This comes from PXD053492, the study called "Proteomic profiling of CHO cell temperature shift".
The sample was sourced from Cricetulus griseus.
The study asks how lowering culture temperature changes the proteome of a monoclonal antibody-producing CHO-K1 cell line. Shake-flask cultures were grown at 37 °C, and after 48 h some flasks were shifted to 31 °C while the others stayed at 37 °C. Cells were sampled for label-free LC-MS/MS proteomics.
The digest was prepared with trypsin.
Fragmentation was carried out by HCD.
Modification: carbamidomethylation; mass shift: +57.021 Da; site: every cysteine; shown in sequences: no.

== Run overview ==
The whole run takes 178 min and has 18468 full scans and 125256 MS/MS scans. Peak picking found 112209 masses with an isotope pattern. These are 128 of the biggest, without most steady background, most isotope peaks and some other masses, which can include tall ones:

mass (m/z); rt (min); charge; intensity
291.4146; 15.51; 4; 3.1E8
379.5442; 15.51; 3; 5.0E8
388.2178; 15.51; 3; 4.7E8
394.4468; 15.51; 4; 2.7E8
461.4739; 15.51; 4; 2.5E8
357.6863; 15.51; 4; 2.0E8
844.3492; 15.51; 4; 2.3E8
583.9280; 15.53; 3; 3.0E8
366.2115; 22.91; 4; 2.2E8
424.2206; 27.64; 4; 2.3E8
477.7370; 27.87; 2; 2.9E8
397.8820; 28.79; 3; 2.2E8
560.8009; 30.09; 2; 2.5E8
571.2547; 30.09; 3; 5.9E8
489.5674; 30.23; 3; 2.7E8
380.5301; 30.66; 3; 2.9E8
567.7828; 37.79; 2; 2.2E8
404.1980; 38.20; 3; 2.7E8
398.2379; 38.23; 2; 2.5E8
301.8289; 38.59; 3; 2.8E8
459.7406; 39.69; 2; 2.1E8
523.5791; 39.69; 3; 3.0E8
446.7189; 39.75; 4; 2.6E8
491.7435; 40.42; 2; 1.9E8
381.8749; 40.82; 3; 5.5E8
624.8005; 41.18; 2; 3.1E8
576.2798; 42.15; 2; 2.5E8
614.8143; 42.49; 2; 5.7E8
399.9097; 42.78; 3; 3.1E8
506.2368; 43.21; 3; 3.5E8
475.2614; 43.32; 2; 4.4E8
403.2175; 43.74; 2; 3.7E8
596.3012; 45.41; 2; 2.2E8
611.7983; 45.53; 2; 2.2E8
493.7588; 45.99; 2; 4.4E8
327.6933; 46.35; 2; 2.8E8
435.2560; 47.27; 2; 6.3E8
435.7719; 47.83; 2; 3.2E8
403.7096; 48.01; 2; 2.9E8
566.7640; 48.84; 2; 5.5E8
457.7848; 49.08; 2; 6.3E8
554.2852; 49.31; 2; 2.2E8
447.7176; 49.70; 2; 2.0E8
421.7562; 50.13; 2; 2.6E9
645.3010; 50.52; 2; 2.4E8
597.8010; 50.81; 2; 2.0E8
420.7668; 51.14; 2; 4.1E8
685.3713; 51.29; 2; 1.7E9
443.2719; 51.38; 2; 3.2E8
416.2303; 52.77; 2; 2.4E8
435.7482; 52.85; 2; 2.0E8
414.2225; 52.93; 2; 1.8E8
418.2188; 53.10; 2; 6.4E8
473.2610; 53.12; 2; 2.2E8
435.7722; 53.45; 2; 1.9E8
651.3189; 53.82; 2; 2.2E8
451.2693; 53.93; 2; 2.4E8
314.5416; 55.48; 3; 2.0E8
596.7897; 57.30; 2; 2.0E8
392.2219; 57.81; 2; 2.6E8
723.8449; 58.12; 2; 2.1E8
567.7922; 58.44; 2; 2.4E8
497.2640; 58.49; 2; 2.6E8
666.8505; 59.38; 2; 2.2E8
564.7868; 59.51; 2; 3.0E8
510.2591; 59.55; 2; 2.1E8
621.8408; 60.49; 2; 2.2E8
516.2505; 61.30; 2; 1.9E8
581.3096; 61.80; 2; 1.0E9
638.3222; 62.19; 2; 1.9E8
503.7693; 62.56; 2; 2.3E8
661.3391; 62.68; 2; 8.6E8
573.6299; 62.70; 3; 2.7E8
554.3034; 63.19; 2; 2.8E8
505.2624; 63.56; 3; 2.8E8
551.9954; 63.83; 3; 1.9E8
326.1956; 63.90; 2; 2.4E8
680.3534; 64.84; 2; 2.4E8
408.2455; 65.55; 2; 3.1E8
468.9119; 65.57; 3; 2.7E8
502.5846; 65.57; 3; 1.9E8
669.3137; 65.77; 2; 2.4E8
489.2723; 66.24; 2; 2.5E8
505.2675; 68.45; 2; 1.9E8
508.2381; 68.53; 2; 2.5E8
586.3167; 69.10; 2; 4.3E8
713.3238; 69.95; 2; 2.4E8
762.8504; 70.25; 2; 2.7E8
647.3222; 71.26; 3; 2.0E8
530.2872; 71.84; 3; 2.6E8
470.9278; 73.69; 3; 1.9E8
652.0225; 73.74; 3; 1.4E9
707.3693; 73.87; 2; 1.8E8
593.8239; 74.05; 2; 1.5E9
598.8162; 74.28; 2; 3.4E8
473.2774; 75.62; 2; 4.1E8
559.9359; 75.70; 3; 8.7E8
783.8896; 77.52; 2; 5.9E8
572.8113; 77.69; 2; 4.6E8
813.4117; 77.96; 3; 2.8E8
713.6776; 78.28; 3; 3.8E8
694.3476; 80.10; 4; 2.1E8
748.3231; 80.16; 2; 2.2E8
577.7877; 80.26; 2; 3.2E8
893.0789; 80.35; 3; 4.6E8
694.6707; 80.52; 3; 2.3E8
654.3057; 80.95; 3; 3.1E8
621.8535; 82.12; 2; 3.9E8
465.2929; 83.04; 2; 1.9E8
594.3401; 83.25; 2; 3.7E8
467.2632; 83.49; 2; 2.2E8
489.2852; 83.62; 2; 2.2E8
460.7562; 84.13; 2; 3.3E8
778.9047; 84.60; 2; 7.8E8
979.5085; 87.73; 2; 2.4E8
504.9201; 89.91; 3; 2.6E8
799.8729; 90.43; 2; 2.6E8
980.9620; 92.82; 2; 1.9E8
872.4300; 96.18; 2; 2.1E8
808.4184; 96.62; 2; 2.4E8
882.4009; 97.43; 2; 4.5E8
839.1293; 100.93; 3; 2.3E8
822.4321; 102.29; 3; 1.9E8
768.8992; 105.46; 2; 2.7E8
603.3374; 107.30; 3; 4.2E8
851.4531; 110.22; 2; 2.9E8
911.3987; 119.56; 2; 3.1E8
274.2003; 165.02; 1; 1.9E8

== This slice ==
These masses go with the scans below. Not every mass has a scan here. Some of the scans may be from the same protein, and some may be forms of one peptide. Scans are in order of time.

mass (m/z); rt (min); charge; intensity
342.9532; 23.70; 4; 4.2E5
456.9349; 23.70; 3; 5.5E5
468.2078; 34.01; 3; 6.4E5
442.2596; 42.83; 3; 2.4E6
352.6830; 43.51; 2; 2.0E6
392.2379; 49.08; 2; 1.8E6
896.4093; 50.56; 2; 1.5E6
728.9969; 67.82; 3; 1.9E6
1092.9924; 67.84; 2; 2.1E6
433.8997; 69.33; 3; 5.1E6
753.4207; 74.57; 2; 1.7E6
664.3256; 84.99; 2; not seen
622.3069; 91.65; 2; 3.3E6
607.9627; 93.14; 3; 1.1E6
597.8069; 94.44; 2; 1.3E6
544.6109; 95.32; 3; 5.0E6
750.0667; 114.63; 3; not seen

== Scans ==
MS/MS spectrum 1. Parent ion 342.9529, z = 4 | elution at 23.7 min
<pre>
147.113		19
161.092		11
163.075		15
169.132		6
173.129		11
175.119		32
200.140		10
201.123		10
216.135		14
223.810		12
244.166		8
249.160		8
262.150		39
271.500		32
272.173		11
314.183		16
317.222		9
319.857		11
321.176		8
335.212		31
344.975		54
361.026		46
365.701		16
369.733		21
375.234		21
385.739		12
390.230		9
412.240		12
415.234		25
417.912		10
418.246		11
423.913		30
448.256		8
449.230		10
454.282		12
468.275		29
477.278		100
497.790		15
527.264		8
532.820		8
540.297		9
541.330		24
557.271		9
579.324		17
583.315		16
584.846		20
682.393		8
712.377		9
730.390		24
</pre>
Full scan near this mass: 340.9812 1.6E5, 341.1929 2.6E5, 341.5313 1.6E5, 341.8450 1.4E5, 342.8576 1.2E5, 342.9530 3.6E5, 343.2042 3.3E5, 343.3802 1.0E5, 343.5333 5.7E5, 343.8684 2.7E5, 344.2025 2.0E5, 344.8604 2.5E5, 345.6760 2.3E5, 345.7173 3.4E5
Explained peaks: y1 at 175.119; y2 at 262.150; y3 at 375.234; y8++ at 477.278; y9++ at 541.330; y10++ at 584.846; y10+++ at 390.230; y11+++ at 423.913; b2 at 201.123; b6++ at 335.212; b6+++ at 223.810; b9++ at 497.790; y6-H2O at 682.393; y8-H2O++ at 468.275; y9-NH3++ at 532.820; a2 at 173.129; SK internal at 216.135; PRPVE internal at 579.324
First choice: VTSKPRPVELSR (99%)

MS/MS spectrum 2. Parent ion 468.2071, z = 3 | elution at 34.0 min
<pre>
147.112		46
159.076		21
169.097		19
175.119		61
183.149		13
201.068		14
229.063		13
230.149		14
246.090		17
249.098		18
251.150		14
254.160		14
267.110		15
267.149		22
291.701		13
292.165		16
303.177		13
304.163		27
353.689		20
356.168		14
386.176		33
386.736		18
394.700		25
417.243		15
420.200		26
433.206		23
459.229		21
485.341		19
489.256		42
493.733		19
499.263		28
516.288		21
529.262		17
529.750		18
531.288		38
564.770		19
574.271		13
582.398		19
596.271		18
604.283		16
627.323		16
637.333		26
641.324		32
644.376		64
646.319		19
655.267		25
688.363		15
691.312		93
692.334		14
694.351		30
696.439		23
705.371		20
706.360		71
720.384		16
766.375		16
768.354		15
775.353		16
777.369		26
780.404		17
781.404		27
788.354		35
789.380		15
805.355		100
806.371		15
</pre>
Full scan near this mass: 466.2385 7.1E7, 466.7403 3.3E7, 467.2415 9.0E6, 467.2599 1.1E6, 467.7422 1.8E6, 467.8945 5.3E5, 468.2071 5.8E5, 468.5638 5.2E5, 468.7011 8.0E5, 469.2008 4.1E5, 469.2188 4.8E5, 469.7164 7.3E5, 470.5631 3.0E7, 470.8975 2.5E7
Explained peaks: y1 at 175.119; y4 at 574.271; y5++ at 356.168; y7++ at 420.200; y8++ at 493.733; y10++ at 564.770
First choice: CNAAFGAHDFHR (90%)

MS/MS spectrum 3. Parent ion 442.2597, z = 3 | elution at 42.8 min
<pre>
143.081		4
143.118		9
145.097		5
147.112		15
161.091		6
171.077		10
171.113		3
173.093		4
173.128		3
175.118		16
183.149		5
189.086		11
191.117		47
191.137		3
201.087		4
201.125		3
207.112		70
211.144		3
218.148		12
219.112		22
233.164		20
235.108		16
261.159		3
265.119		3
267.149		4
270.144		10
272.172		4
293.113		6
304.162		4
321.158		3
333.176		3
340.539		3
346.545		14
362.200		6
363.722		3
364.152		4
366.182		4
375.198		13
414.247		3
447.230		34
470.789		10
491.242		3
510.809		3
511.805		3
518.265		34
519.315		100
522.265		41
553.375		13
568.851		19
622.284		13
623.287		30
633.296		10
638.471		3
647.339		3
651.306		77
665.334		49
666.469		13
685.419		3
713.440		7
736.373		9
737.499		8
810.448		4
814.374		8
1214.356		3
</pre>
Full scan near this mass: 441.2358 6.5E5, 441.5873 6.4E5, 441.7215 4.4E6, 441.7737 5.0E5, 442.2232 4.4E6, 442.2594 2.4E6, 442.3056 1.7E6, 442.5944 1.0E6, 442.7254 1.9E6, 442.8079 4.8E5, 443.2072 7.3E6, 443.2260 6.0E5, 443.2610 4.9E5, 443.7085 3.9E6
Explained peaks: y1 at 175.118; y6++ at 363.722; y7++ at 414.247; y8++ at 470.789; y9++ at 519.315; y9+++ at 346.545; y10++ at 568.851; b2 at 189.086; b2-H2O at 171.077; b3-H2O at 270.144; a2 at 161.091
First choice: STVPLTQRPGIR (99%)
Apparently also in the isolation window: AYEFAER (2+), giving b2 at 235.108; y2 at 304.162; b3 at 364.152; y3 at 375.198; y4 at 522.265; y5 at 651.306; y6 at 814.374

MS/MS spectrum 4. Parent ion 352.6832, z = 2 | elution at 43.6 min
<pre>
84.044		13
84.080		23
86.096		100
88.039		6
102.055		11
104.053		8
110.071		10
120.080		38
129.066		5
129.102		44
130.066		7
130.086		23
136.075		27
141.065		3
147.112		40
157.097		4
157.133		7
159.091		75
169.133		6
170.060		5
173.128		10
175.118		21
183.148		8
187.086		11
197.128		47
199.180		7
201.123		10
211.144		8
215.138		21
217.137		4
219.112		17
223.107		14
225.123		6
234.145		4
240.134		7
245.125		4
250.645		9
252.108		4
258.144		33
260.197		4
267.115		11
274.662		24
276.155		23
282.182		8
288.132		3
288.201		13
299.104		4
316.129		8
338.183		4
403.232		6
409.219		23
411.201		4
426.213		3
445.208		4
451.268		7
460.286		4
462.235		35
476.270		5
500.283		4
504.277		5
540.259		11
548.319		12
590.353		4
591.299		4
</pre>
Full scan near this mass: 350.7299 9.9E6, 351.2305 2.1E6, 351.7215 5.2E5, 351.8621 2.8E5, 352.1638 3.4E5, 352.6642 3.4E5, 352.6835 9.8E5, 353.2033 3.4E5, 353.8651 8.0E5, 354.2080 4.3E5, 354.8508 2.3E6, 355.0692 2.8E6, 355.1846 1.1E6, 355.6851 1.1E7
Explained peaks: none
First choice: not identified

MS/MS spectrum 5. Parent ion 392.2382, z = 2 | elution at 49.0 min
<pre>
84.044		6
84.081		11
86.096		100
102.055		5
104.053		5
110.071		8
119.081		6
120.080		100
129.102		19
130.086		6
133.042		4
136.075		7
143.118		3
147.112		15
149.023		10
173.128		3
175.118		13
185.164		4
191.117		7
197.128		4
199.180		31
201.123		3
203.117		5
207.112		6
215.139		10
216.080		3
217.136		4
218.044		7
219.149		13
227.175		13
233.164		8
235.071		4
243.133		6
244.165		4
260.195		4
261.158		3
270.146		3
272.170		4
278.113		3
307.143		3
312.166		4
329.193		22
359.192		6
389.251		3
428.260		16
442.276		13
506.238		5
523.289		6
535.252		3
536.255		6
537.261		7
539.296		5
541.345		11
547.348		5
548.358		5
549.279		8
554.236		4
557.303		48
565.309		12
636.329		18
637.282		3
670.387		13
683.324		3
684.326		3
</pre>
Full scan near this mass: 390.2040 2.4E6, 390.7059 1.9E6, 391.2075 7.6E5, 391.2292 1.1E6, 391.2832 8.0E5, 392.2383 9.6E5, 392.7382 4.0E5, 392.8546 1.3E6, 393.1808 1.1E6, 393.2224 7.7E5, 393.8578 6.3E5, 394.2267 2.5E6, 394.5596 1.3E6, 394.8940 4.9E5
Explained peaks: y1 at 175.118; y2 at 272.170; y3 at 329.193; y4 at 442.276; y5 at 541.345; b2 at 243.133; y3-NH3 at 312.166; a1 at 102.055; a2 at 215.139; immonium E-H2O at 84.044; immonium L/I at 86.096
First choice: EIVIGPR (95%)

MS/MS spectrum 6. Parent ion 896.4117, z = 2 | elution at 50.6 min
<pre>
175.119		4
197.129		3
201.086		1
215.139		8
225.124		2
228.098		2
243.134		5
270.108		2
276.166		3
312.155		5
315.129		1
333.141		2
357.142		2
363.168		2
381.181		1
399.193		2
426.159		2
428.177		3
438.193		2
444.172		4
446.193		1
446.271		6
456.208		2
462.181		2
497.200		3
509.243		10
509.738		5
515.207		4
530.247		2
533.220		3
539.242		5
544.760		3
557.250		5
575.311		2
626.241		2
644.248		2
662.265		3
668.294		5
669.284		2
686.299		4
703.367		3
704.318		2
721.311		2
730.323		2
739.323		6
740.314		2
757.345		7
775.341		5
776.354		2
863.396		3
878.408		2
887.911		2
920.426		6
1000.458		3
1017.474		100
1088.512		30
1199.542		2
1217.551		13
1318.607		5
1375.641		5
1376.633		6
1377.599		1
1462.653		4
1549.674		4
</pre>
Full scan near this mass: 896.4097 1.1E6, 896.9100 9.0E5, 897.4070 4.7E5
Explained peaks: y1 at 175.119; y2 at 276.166; y4 at 446.271; y5 at 575.311; y6 at 703.367; y7 at 863.396; y8 at 920.426; y9 at 1017.474; y9++ at 509.243; y10 at 1088.512; y10++ at 544.760; y11 at 1217.551; y12 at 1318.607; y13 at 1375.641; y14 at 1462.653; y15 at 1549.674; b2 at 243.134; b7 at 704.318; b8 at 775.341; y9-NH3 at 1000.458; y11-H2O at 1199.542; b2-H2O at 225.124; b3-H2O at 312.155; b4-H2O at 399.193; b5-H2O at 456.208; b6-H2O at 557.250; b7-H2O at 686.299; b8-H2O at 757.345; a2 at 215.139; precursor-NH3++ at 887.911; EA internal at 201.086; QEG internal at 315.129; SSGT internal at 333.141; y13 isotope at 1376.633
First choice: ELSSGTEAPGCQEGLTR (99%)

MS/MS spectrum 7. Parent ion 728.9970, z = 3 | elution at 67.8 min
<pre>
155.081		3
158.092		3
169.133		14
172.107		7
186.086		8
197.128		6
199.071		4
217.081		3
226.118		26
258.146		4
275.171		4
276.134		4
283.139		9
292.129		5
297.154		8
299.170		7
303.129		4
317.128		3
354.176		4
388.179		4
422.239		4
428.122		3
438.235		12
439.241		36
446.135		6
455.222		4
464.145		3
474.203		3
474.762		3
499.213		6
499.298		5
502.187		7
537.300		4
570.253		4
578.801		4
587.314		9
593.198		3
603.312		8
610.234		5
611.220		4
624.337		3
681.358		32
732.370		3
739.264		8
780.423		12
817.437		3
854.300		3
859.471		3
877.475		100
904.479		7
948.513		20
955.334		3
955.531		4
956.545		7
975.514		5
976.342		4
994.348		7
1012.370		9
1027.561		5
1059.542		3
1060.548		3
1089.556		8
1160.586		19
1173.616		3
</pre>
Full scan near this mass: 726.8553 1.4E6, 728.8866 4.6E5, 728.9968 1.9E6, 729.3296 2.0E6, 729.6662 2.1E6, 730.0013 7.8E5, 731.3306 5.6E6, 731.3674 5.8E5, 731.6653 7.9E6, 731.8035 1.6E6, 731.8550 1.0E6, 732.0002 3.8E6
Explained peaks: y2 at 275.171; y3 at 438.235; y4 at 537.300; y5 at 624.337; y6 at 681.358; y7 at 780.423; y8 at 877.475; y8++ at 439.241; y9 at 948.513; y9++ at 474.762; y11 at 1173.616; y11++ at 587.314; b2 at 217.081; b4 at 464.145; b5 at 611.220; b6 at 739.264; b7 at 854.300; b8 at 955.334; b9 at 1012.370; y2-NH3 at 258.146; y8-H2O at 859.471; y10-NH3 at 1059.542; y11-NH3++ at 578.801; b2-H2O at 199.071; b4-H2O at 446.135; b5-H2O at 593.198; b9-H2O at 994.348; GP internal at 155.081; PV-CO internal at 169.133; PV internal at 197.128; PQ internal at 226.118; FQ internal at 276.134; GPQ internal at 283.139; YQ internal at 292.129; PQA internal at 297.154; GPQA internal at 354.176; y10-NH3 isotope at 1060.548
First choice: ESSCFQDTGPQAPVGSVYQK (99%)
Apparently also in the isolation window: NAIANASTLAEVER (2+), giving b2 at 186.086; b3 at 299.170; y5 at 603.312; y7 at 817.437; y9 at 975.514; y10 at 1089.556; y11 at 1160.586

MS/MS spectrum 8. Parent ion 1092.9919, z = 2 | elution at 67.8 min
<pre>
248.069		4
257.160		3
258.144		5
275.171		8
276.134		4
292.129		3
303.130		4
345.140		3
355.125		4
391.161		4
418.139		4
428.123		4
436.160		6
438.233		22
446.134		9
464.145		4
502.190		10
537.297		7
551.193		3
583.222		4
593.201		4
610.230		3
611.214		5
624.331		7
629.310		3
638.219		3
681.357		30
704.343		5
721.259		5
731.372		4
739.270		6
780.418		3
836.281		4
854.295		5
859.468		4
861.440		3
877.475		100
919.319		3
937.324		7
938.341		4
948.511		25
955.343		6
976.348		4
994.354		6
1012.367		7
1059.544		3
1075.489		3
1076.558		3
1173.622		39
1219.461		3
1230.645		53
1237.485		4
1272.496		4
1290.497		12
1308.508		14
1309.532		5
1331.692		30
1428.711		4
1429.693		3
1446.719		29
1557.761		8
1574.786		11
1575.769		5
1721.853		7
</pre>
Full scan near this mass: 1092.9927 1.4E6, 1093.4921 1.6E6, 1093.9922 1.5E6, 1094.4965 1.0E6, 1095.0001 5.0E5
The same neutral mass as scan 7, at another charge and at about the same time. Recurring here: scan 7's y3, y4, y5, y6, y7, y8, y9 and y11.
Explained peaks: y2 at 275.171; y3 at 438.233; y4 at 537.297; y5 at 624.331; y6 at 681.357; y7 at 780.418; y8 at 877.475; y9 at 948.511; y10 at 1076.558; y11 at 1173.622; y12 at 1230.645; y13 at 1331.692; y14 at 1446.719; y15 at 1574.786; y16 at 1721.853; y16++ at 861.440; b4 at 464.145; b5 at 611.214; b6 at 739.270; b7 at 854.295; b8 at 955.343; b9 at 1012.367; b11 at 1237.485; b12 at 1308.508; y2-H2O at 257.160; y2-NH3 at 258.144; y8-H2O at 859.468; y10-NH3 at 1059.544; y14-H2O at 1428.711; y14-NH3 at 1429.693; y15-NH3 at 1557.761; b4-H2O at 446.134; b5-H2O at 593.201; b6-H2O at 721.259; b7-H2O at 836.281; b8-H2O at 937.324; b9-H2O at 994.354; b11-H2O at 1219.461; b12-H2O at 1290.497; SC internal at 248.069; FQ internal at 276.134; YQ internal at 292.129; QDT internal at 345.140; FQD internal at 391.161; CFQD internal at 551.193
First choice: ESSCFQDTGPQAPVGSVYQK (99%)

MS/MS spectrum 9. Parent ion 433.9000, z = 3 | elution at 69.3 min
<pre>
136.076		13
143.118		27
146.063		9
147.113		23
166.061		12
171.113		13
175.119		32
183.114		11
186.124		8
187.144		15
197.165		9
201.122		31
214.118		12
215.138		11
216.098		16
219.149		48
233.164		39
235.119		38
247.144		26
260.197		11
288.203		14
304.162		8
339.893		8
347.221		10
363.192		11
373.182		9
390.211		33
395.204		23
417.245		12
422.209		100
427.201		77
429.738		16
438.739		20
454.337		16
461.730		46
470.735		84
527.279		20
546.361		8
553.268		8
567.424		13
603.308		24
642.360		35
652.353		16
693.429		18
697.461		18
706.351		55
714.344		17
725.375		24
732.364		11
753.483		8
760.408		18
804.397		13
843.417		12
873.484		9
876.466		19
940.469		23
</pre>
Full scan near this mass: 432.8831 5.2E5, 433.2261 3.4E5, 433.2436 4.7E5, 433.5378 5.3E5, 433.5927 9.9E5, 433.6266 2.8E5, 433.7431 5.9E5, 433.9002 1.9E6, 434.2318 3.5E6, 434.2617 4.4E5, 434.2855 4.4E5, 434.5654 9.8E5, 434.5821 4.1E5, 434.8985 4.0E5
Explained peaks: y1 at 175.119; y6 at 706.351; y7 at 843.417; y7++ at 422.209; y8 at 940.469; y8++ at 470.735; y9++ at 527.279; b2 at 247.144; y3-CH4SO at 373.182; y6-CH4SO at 642.360; y7-CH4SO++ at 390.211; y8-CH4SO at 876.466; y8-CH4SO++ at 438.739; y8-H2O++ at 461.730; a2 at 219.149
First choice: VFIPHGVIM[Oxidation]DR (99%)
Apparently also in the isolation window: KLVILEGELER (3+), giving y2 at 304.162; y3 at 417.245; b4 at 454.337; b5 at 567.424; y5 at 603.308; b7 at 753.483

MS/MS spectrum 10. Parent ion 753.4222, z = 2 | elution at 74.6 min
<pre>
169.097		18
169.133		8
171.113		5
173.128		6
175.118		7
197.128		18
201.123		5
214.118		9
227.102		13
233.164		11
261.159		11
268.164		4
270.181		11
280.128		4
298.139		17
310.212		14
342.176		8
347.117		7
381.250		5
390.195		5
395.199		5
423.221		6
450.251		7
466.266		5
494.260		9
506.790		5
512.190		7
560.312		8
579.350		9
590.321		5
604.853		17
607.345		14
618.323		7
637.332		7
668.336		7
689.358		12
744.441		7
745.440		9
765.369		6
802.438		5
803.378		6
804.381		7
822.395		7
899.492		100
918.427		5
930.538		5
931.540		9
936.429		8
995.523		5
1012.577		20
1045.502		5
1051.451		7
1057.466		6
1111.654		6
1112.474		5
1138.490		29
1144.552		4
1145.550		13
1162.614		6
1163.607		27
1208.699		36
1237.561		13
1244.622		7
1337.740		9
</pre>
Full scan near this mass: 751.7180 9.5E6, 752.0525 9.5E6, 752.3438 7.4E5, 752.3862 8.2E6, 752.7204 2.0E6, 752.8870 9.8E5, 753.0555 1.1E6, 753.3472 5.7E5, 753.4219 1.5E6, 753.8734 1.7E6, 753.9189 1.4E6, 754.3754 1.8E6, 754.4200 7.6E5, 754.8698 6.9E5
Explained peaks: y8 at 618.323; y9 at 689.358; y10 at 802.438; y11 at 899.492; y11++ at 450.251; y12 at 1012.577; y12++ at 506.790; y13 at 1111.654; y14 at 1208.699; y14++ at 604.853; y15 at 1337.740; b2 at 169.097; b3 at 298.139; b5 at 494.260; b6 at 607.345; y2-NH3 at 201.123; b3-H2O at 280.128; a5 at 466.266; a6 at 579.350; PV-CO internal at 169.133; PV internal at 197.128; PE internal at 227.102; PVL internal at 310.212; PEPV internal at 423.221
First choice: APEPVLPLASAGGAGAK (90%)
Apparently also in the isolation window: GLVVSDNGPCLGYR (2+), giving b2 at 171.113; y1 at 175.118; b3 at 270.181; y6 at 765.369; y7 at 822.395; y8 at 936.429; y10 at 1138.490; y11 at 1237.561

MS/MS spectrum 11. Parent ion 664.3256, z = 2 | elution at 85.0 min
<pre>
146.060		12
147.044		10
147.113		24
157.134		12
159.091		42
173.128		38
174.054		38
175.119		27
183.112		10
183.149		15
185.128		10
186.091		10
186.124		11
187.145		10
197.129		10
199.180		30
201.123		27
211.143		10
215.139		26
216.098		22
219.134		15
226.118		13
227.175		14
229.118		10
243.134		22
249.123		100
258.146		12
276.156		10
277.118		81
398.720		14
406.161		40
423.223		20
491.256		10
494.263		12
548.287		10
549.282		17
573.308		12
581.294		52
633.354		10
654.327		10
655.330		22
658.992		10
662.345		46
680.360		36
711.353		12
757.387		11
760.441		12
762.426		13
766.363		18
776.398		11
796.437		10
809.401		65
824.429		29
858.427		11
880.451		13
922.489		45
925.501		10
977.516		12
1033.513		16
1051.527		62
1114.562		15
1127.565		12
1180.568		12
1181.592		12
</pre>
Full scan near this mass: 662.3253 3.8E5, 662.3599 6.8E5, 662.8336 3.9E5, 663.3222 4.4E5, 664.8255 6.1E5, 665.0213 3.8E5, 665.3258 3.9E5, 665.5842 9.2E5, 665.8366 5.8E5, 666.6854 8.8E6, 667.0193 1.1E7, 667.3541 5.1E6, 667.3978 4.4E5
Explained peaks: y1 at 147.113; y2 at 276.156; y3 at 423.223; y4 at 494.263; y5 at 581.294; y6 at 680.360; y7 at 809.401; y8 at 922.489; y9 at 1051.527; y10 at 1180.568; b2 at 277.118; b3 at 406.161; y2-H2O at 258.146; y6-H2O at 662.345; y9-H2O at 1033.513; a2 at 249.123; EV-CO internal at 201.123; EL-CO internal at 215.139; EV internal at 229.118; EL internal at 243.134
First choice: FEELEVSAFEK (99%)

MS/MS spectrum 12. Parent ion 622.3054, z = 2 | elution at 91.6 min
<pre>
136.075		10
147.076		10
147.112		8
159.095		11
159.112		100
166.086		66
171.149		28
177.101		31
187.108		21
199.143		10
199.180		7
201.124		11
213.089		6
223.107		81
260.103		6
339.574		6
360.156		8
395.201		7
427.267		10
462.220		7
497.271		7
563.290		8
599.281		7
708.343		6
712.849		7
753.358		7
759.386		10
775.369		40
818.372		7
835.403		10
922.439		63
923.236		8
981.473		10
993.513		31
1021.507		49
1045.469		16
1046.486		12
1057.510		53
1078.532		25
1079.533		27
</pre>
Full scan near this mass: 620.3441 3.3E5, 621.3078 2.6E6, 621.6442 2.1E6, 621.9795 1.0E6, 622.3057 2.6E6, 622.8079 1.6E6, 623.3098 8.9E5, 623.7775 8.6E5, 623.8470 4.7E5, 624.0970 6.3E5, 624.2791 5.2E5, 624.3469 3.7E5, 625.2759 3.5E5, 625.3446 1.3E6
Explained peaks: y1 at 166.086; y2 at 223.107; y9 at 1057.510; b2 at 187.108; b5 at 563.290; b7 at 775.369; b8 at 922.439; b9 at 1021.507; b10 at 1078.532; a2 at 159.112; a9 at 993.513; PDF internal at 360.156; immonium Y at 136.075; b10 isotope at 1079.533
First choice: SVGYRPDFVGF (99%)

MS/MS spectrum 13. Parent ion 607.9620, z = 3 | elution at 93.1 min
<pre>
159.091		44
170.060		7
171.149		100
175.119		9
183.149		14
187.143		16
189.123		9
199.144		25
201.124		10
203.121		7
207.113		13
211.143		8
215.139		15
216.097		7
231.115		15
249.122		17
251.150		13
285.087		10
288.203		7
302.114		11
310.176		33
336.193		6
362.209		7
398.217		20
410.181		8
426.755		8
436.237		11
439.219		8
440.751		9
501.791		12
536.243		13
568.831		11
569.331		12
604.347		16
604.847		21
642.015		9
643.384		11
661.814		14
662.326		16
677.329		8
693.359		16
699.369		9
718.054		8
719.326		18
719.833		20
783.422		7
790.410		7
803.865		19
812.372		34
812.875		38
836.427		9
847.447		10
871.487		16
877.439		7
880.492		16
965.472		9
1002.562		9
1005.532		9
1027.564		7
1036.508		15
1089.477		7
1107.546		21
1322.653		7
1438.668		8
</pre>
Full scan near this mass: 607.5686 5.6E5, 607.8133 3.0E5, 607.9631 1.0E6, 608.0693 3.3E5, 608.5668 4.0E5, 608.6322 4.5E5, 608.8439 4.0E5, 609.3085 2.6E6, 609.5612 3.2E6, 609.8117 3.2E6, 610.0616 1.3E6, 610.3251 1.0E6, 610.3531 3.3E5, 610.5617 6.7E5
Explained peaks: y2 at 310.176; y3 at 439.219; y5 at 699.369; y6 at 836.427; y7 at 965.472; y8 at 1036.508; y9 at 1107.546; y13++ at 812.372; b2 at 199.144; y13-NH3++ at 803.865; a2 at 171.149; HFL internal at 398.217; immonium W at 159.091; y13++ isotope at 812.875
First choice: VVWDSQAAEHFLEYK (99%)

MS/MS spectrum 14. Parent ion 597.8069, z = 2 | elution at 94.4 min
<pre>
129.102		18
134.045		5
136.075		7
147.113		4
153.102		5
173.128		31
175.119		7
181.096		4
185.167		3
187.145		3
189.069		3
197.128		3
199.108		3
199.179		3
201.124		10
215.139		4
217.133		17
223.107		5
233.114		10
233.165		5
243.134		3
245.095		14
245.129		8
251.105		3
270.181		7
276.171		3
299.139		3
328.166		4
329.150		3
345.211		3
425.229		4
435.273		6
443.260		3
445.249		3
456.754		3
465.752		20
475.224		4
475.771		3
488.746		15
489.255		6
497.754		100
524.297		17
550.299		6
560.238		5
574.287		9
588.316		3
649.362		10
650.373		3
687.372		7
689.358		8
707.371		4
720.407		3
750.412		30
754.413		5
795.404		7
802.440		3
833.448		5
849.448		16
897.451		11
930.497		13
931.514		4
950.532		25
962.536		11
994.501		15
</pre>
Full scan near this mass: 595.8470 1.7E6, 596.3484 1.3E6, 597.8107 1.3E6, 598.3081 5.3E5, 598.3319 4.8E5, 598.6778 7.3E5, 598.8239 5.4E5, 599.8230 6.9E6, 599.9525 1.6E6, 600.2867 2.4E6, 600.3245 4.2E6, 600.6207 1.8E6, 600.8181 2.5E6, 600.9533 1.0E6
Explained peaks: y1 at 175.119; y3 at 435.273; y4 at 550.299; y5 at 649.362; y6 at 750.412; y7 at 897.451; y8 at 994.501; y8++ at 497.754; b2 at 201.124; y7-CH4SO at 833.448; y8-CH4SO++ at 465.752; y8-H2O++ at 488.746; a2 at 173.128; a3 at 270.181; PM[Oxidation] internal at 245.095; PM[Oxidation]TVD internal at 560.238
First choice: SIPM[Oxidation]TVDFIR (90%)

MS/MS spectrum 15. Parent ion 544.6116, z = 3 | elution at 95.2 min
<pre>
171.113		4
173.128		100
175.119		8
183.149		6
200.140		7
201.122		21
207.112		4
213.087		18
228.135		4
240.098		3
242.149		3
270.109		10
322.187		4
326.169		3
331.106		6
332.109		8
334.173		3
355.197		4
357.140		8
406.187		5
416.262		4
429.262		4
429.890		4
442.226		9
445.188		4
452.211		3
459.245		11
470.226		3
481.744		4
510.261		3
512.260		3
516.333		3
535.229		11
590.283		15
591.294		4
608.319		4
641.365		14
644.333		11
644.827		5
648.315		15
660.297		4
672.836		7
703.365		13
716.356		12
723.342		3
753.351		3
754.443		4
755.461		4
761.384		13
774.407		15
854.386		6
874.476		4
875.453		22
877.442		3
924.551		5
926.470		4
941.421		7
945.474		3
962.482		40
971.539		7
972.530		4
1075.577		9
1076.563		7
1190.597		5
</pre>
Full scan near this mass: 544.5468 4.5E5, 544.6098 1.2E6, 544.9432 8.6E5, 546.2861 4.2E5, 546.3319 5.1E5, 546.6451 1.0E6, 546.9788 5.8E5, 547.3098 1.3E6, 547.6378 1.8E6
Explained peaks: y1 at 175.119; y3 at 406.187; y4 at 535.229; y5 at 648.315; y6 at 761.384; y7 at 874.476; y8 at 971.539; b2 at 171.113; b3 at 242.149; b5 at 442.226; b7 at 660.297
First choice: VAAAESMPLLLECAR isolated at M+1 (90%)

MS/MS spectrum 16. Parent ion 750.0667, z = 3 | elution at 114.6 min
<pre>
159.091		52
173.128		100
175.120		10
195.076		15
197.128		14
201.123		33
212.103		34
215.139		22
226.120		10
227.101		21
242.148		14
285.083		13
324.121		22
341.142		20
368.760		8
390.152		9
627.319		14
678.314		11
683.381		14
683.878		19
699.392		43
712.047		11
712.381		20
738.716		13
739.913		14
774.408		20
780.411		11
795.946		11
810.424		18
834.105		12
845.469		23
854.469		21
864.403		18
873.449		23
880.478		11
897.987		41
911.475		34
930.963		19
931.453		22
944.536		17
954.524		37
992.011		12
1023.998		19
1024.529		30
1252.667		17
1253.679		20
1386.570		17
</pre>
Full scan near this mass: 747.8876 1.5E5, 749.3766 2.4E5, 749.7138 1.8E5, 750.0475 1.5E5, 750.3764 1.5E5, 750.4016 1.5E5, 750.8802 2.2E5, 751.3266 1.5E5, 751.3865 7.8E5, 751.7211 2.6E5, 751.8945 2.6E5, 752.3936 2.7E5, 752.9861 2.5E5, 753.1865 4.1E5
Explained peaks: y8 at 774.408; y9 at 911.475; y12 at 1252.667; y13++ at 683.381; y14++ at 739.913; y16++ at 854.469; y17++ at 897.987; y18++ at 954.524; b2 at 212.103; b3 at 341.142; y16-H2O++ at 845.469; b2-NH3 at 195.076; b3-NH3 at 324.121; y13++ isotope at 683.878; y12 isotope at 1253.679
First choice: NPELSTQLIDIIHTAAAQANK (90%)

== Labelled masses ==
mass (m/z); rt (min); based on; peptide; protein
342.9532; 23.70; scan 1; VTSKPRPVELSR; Slx9
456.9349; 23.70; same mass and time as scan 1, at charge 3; VTSKPRPVELSR; Slx9
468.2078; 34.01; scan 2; CNAAFGAHDFHR; Rnf40
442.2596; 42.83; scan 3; STVPLTQRPGIR; Lage3
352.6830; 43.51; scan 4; unknown; -
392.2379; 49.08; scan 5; EIVIGPR; Chitinase domain-containing protein 1 (A0A061IEN5)
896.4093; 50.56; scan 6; ELSSGTEAPGCQEGLTR; Rnf40
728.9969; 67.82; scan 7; ESSCFQDTGPQAPVGSVYQK; Dbnl
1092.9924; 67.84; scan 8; ESSCFQDTGPQAPVGSVYQK; Dbnl
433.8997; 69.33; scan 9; VFIPHGVIM[Oxidation]DR; HPRT1
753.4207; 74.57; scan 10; APEPVLPLASAGGAGAK; Slx9
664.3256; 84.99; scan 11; FEELEVSAFEK; Kdsr
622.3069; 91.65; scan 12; SVGYRPDFVGF; HPRT1
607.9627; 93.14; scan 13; VVWDSQAAEHFLEYK; Chitinase domain-containing protein 1 (A0A061IEN5)
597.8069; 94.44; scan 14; SIPM[Oxidation]TVDFIR; HPRT1
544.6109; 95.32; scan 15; VAAAESMPLLLECAR isolated at M+1; Ipo5
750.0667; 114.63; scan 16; NPELSTQLIDIIHTAAAQANK; Tex10

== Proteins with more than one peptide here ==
- Scans 1 and 10: 2 peptides of Protein FAM207A isoform X2 (Slx9, A0A8C2MAX8). These scans cover residues 30-46 and 157-168 of its 218 residues.
- Scans 2 and 6: 2 peptides of E3 ubiquitin protein ligase (Rnf40, G3I9T8). These scans cover residues 117-133 and 986-997 of its 1001 residues.
- Scans 5 and 13: 2 peptides of Chitinase domain-containing protein 1 (H671_3g9873, A0A061IEN5). These scans cover residues 331-337 and 349-363 of its 410 residues.
- Scans 9, 12 and 14: 3 peptides of Hypoxanthine-guanine phosphoribosyltransferase (HPRT1, P00494). These scans cover residues 35-45, 92-101 and 171-181 of its 218 residues.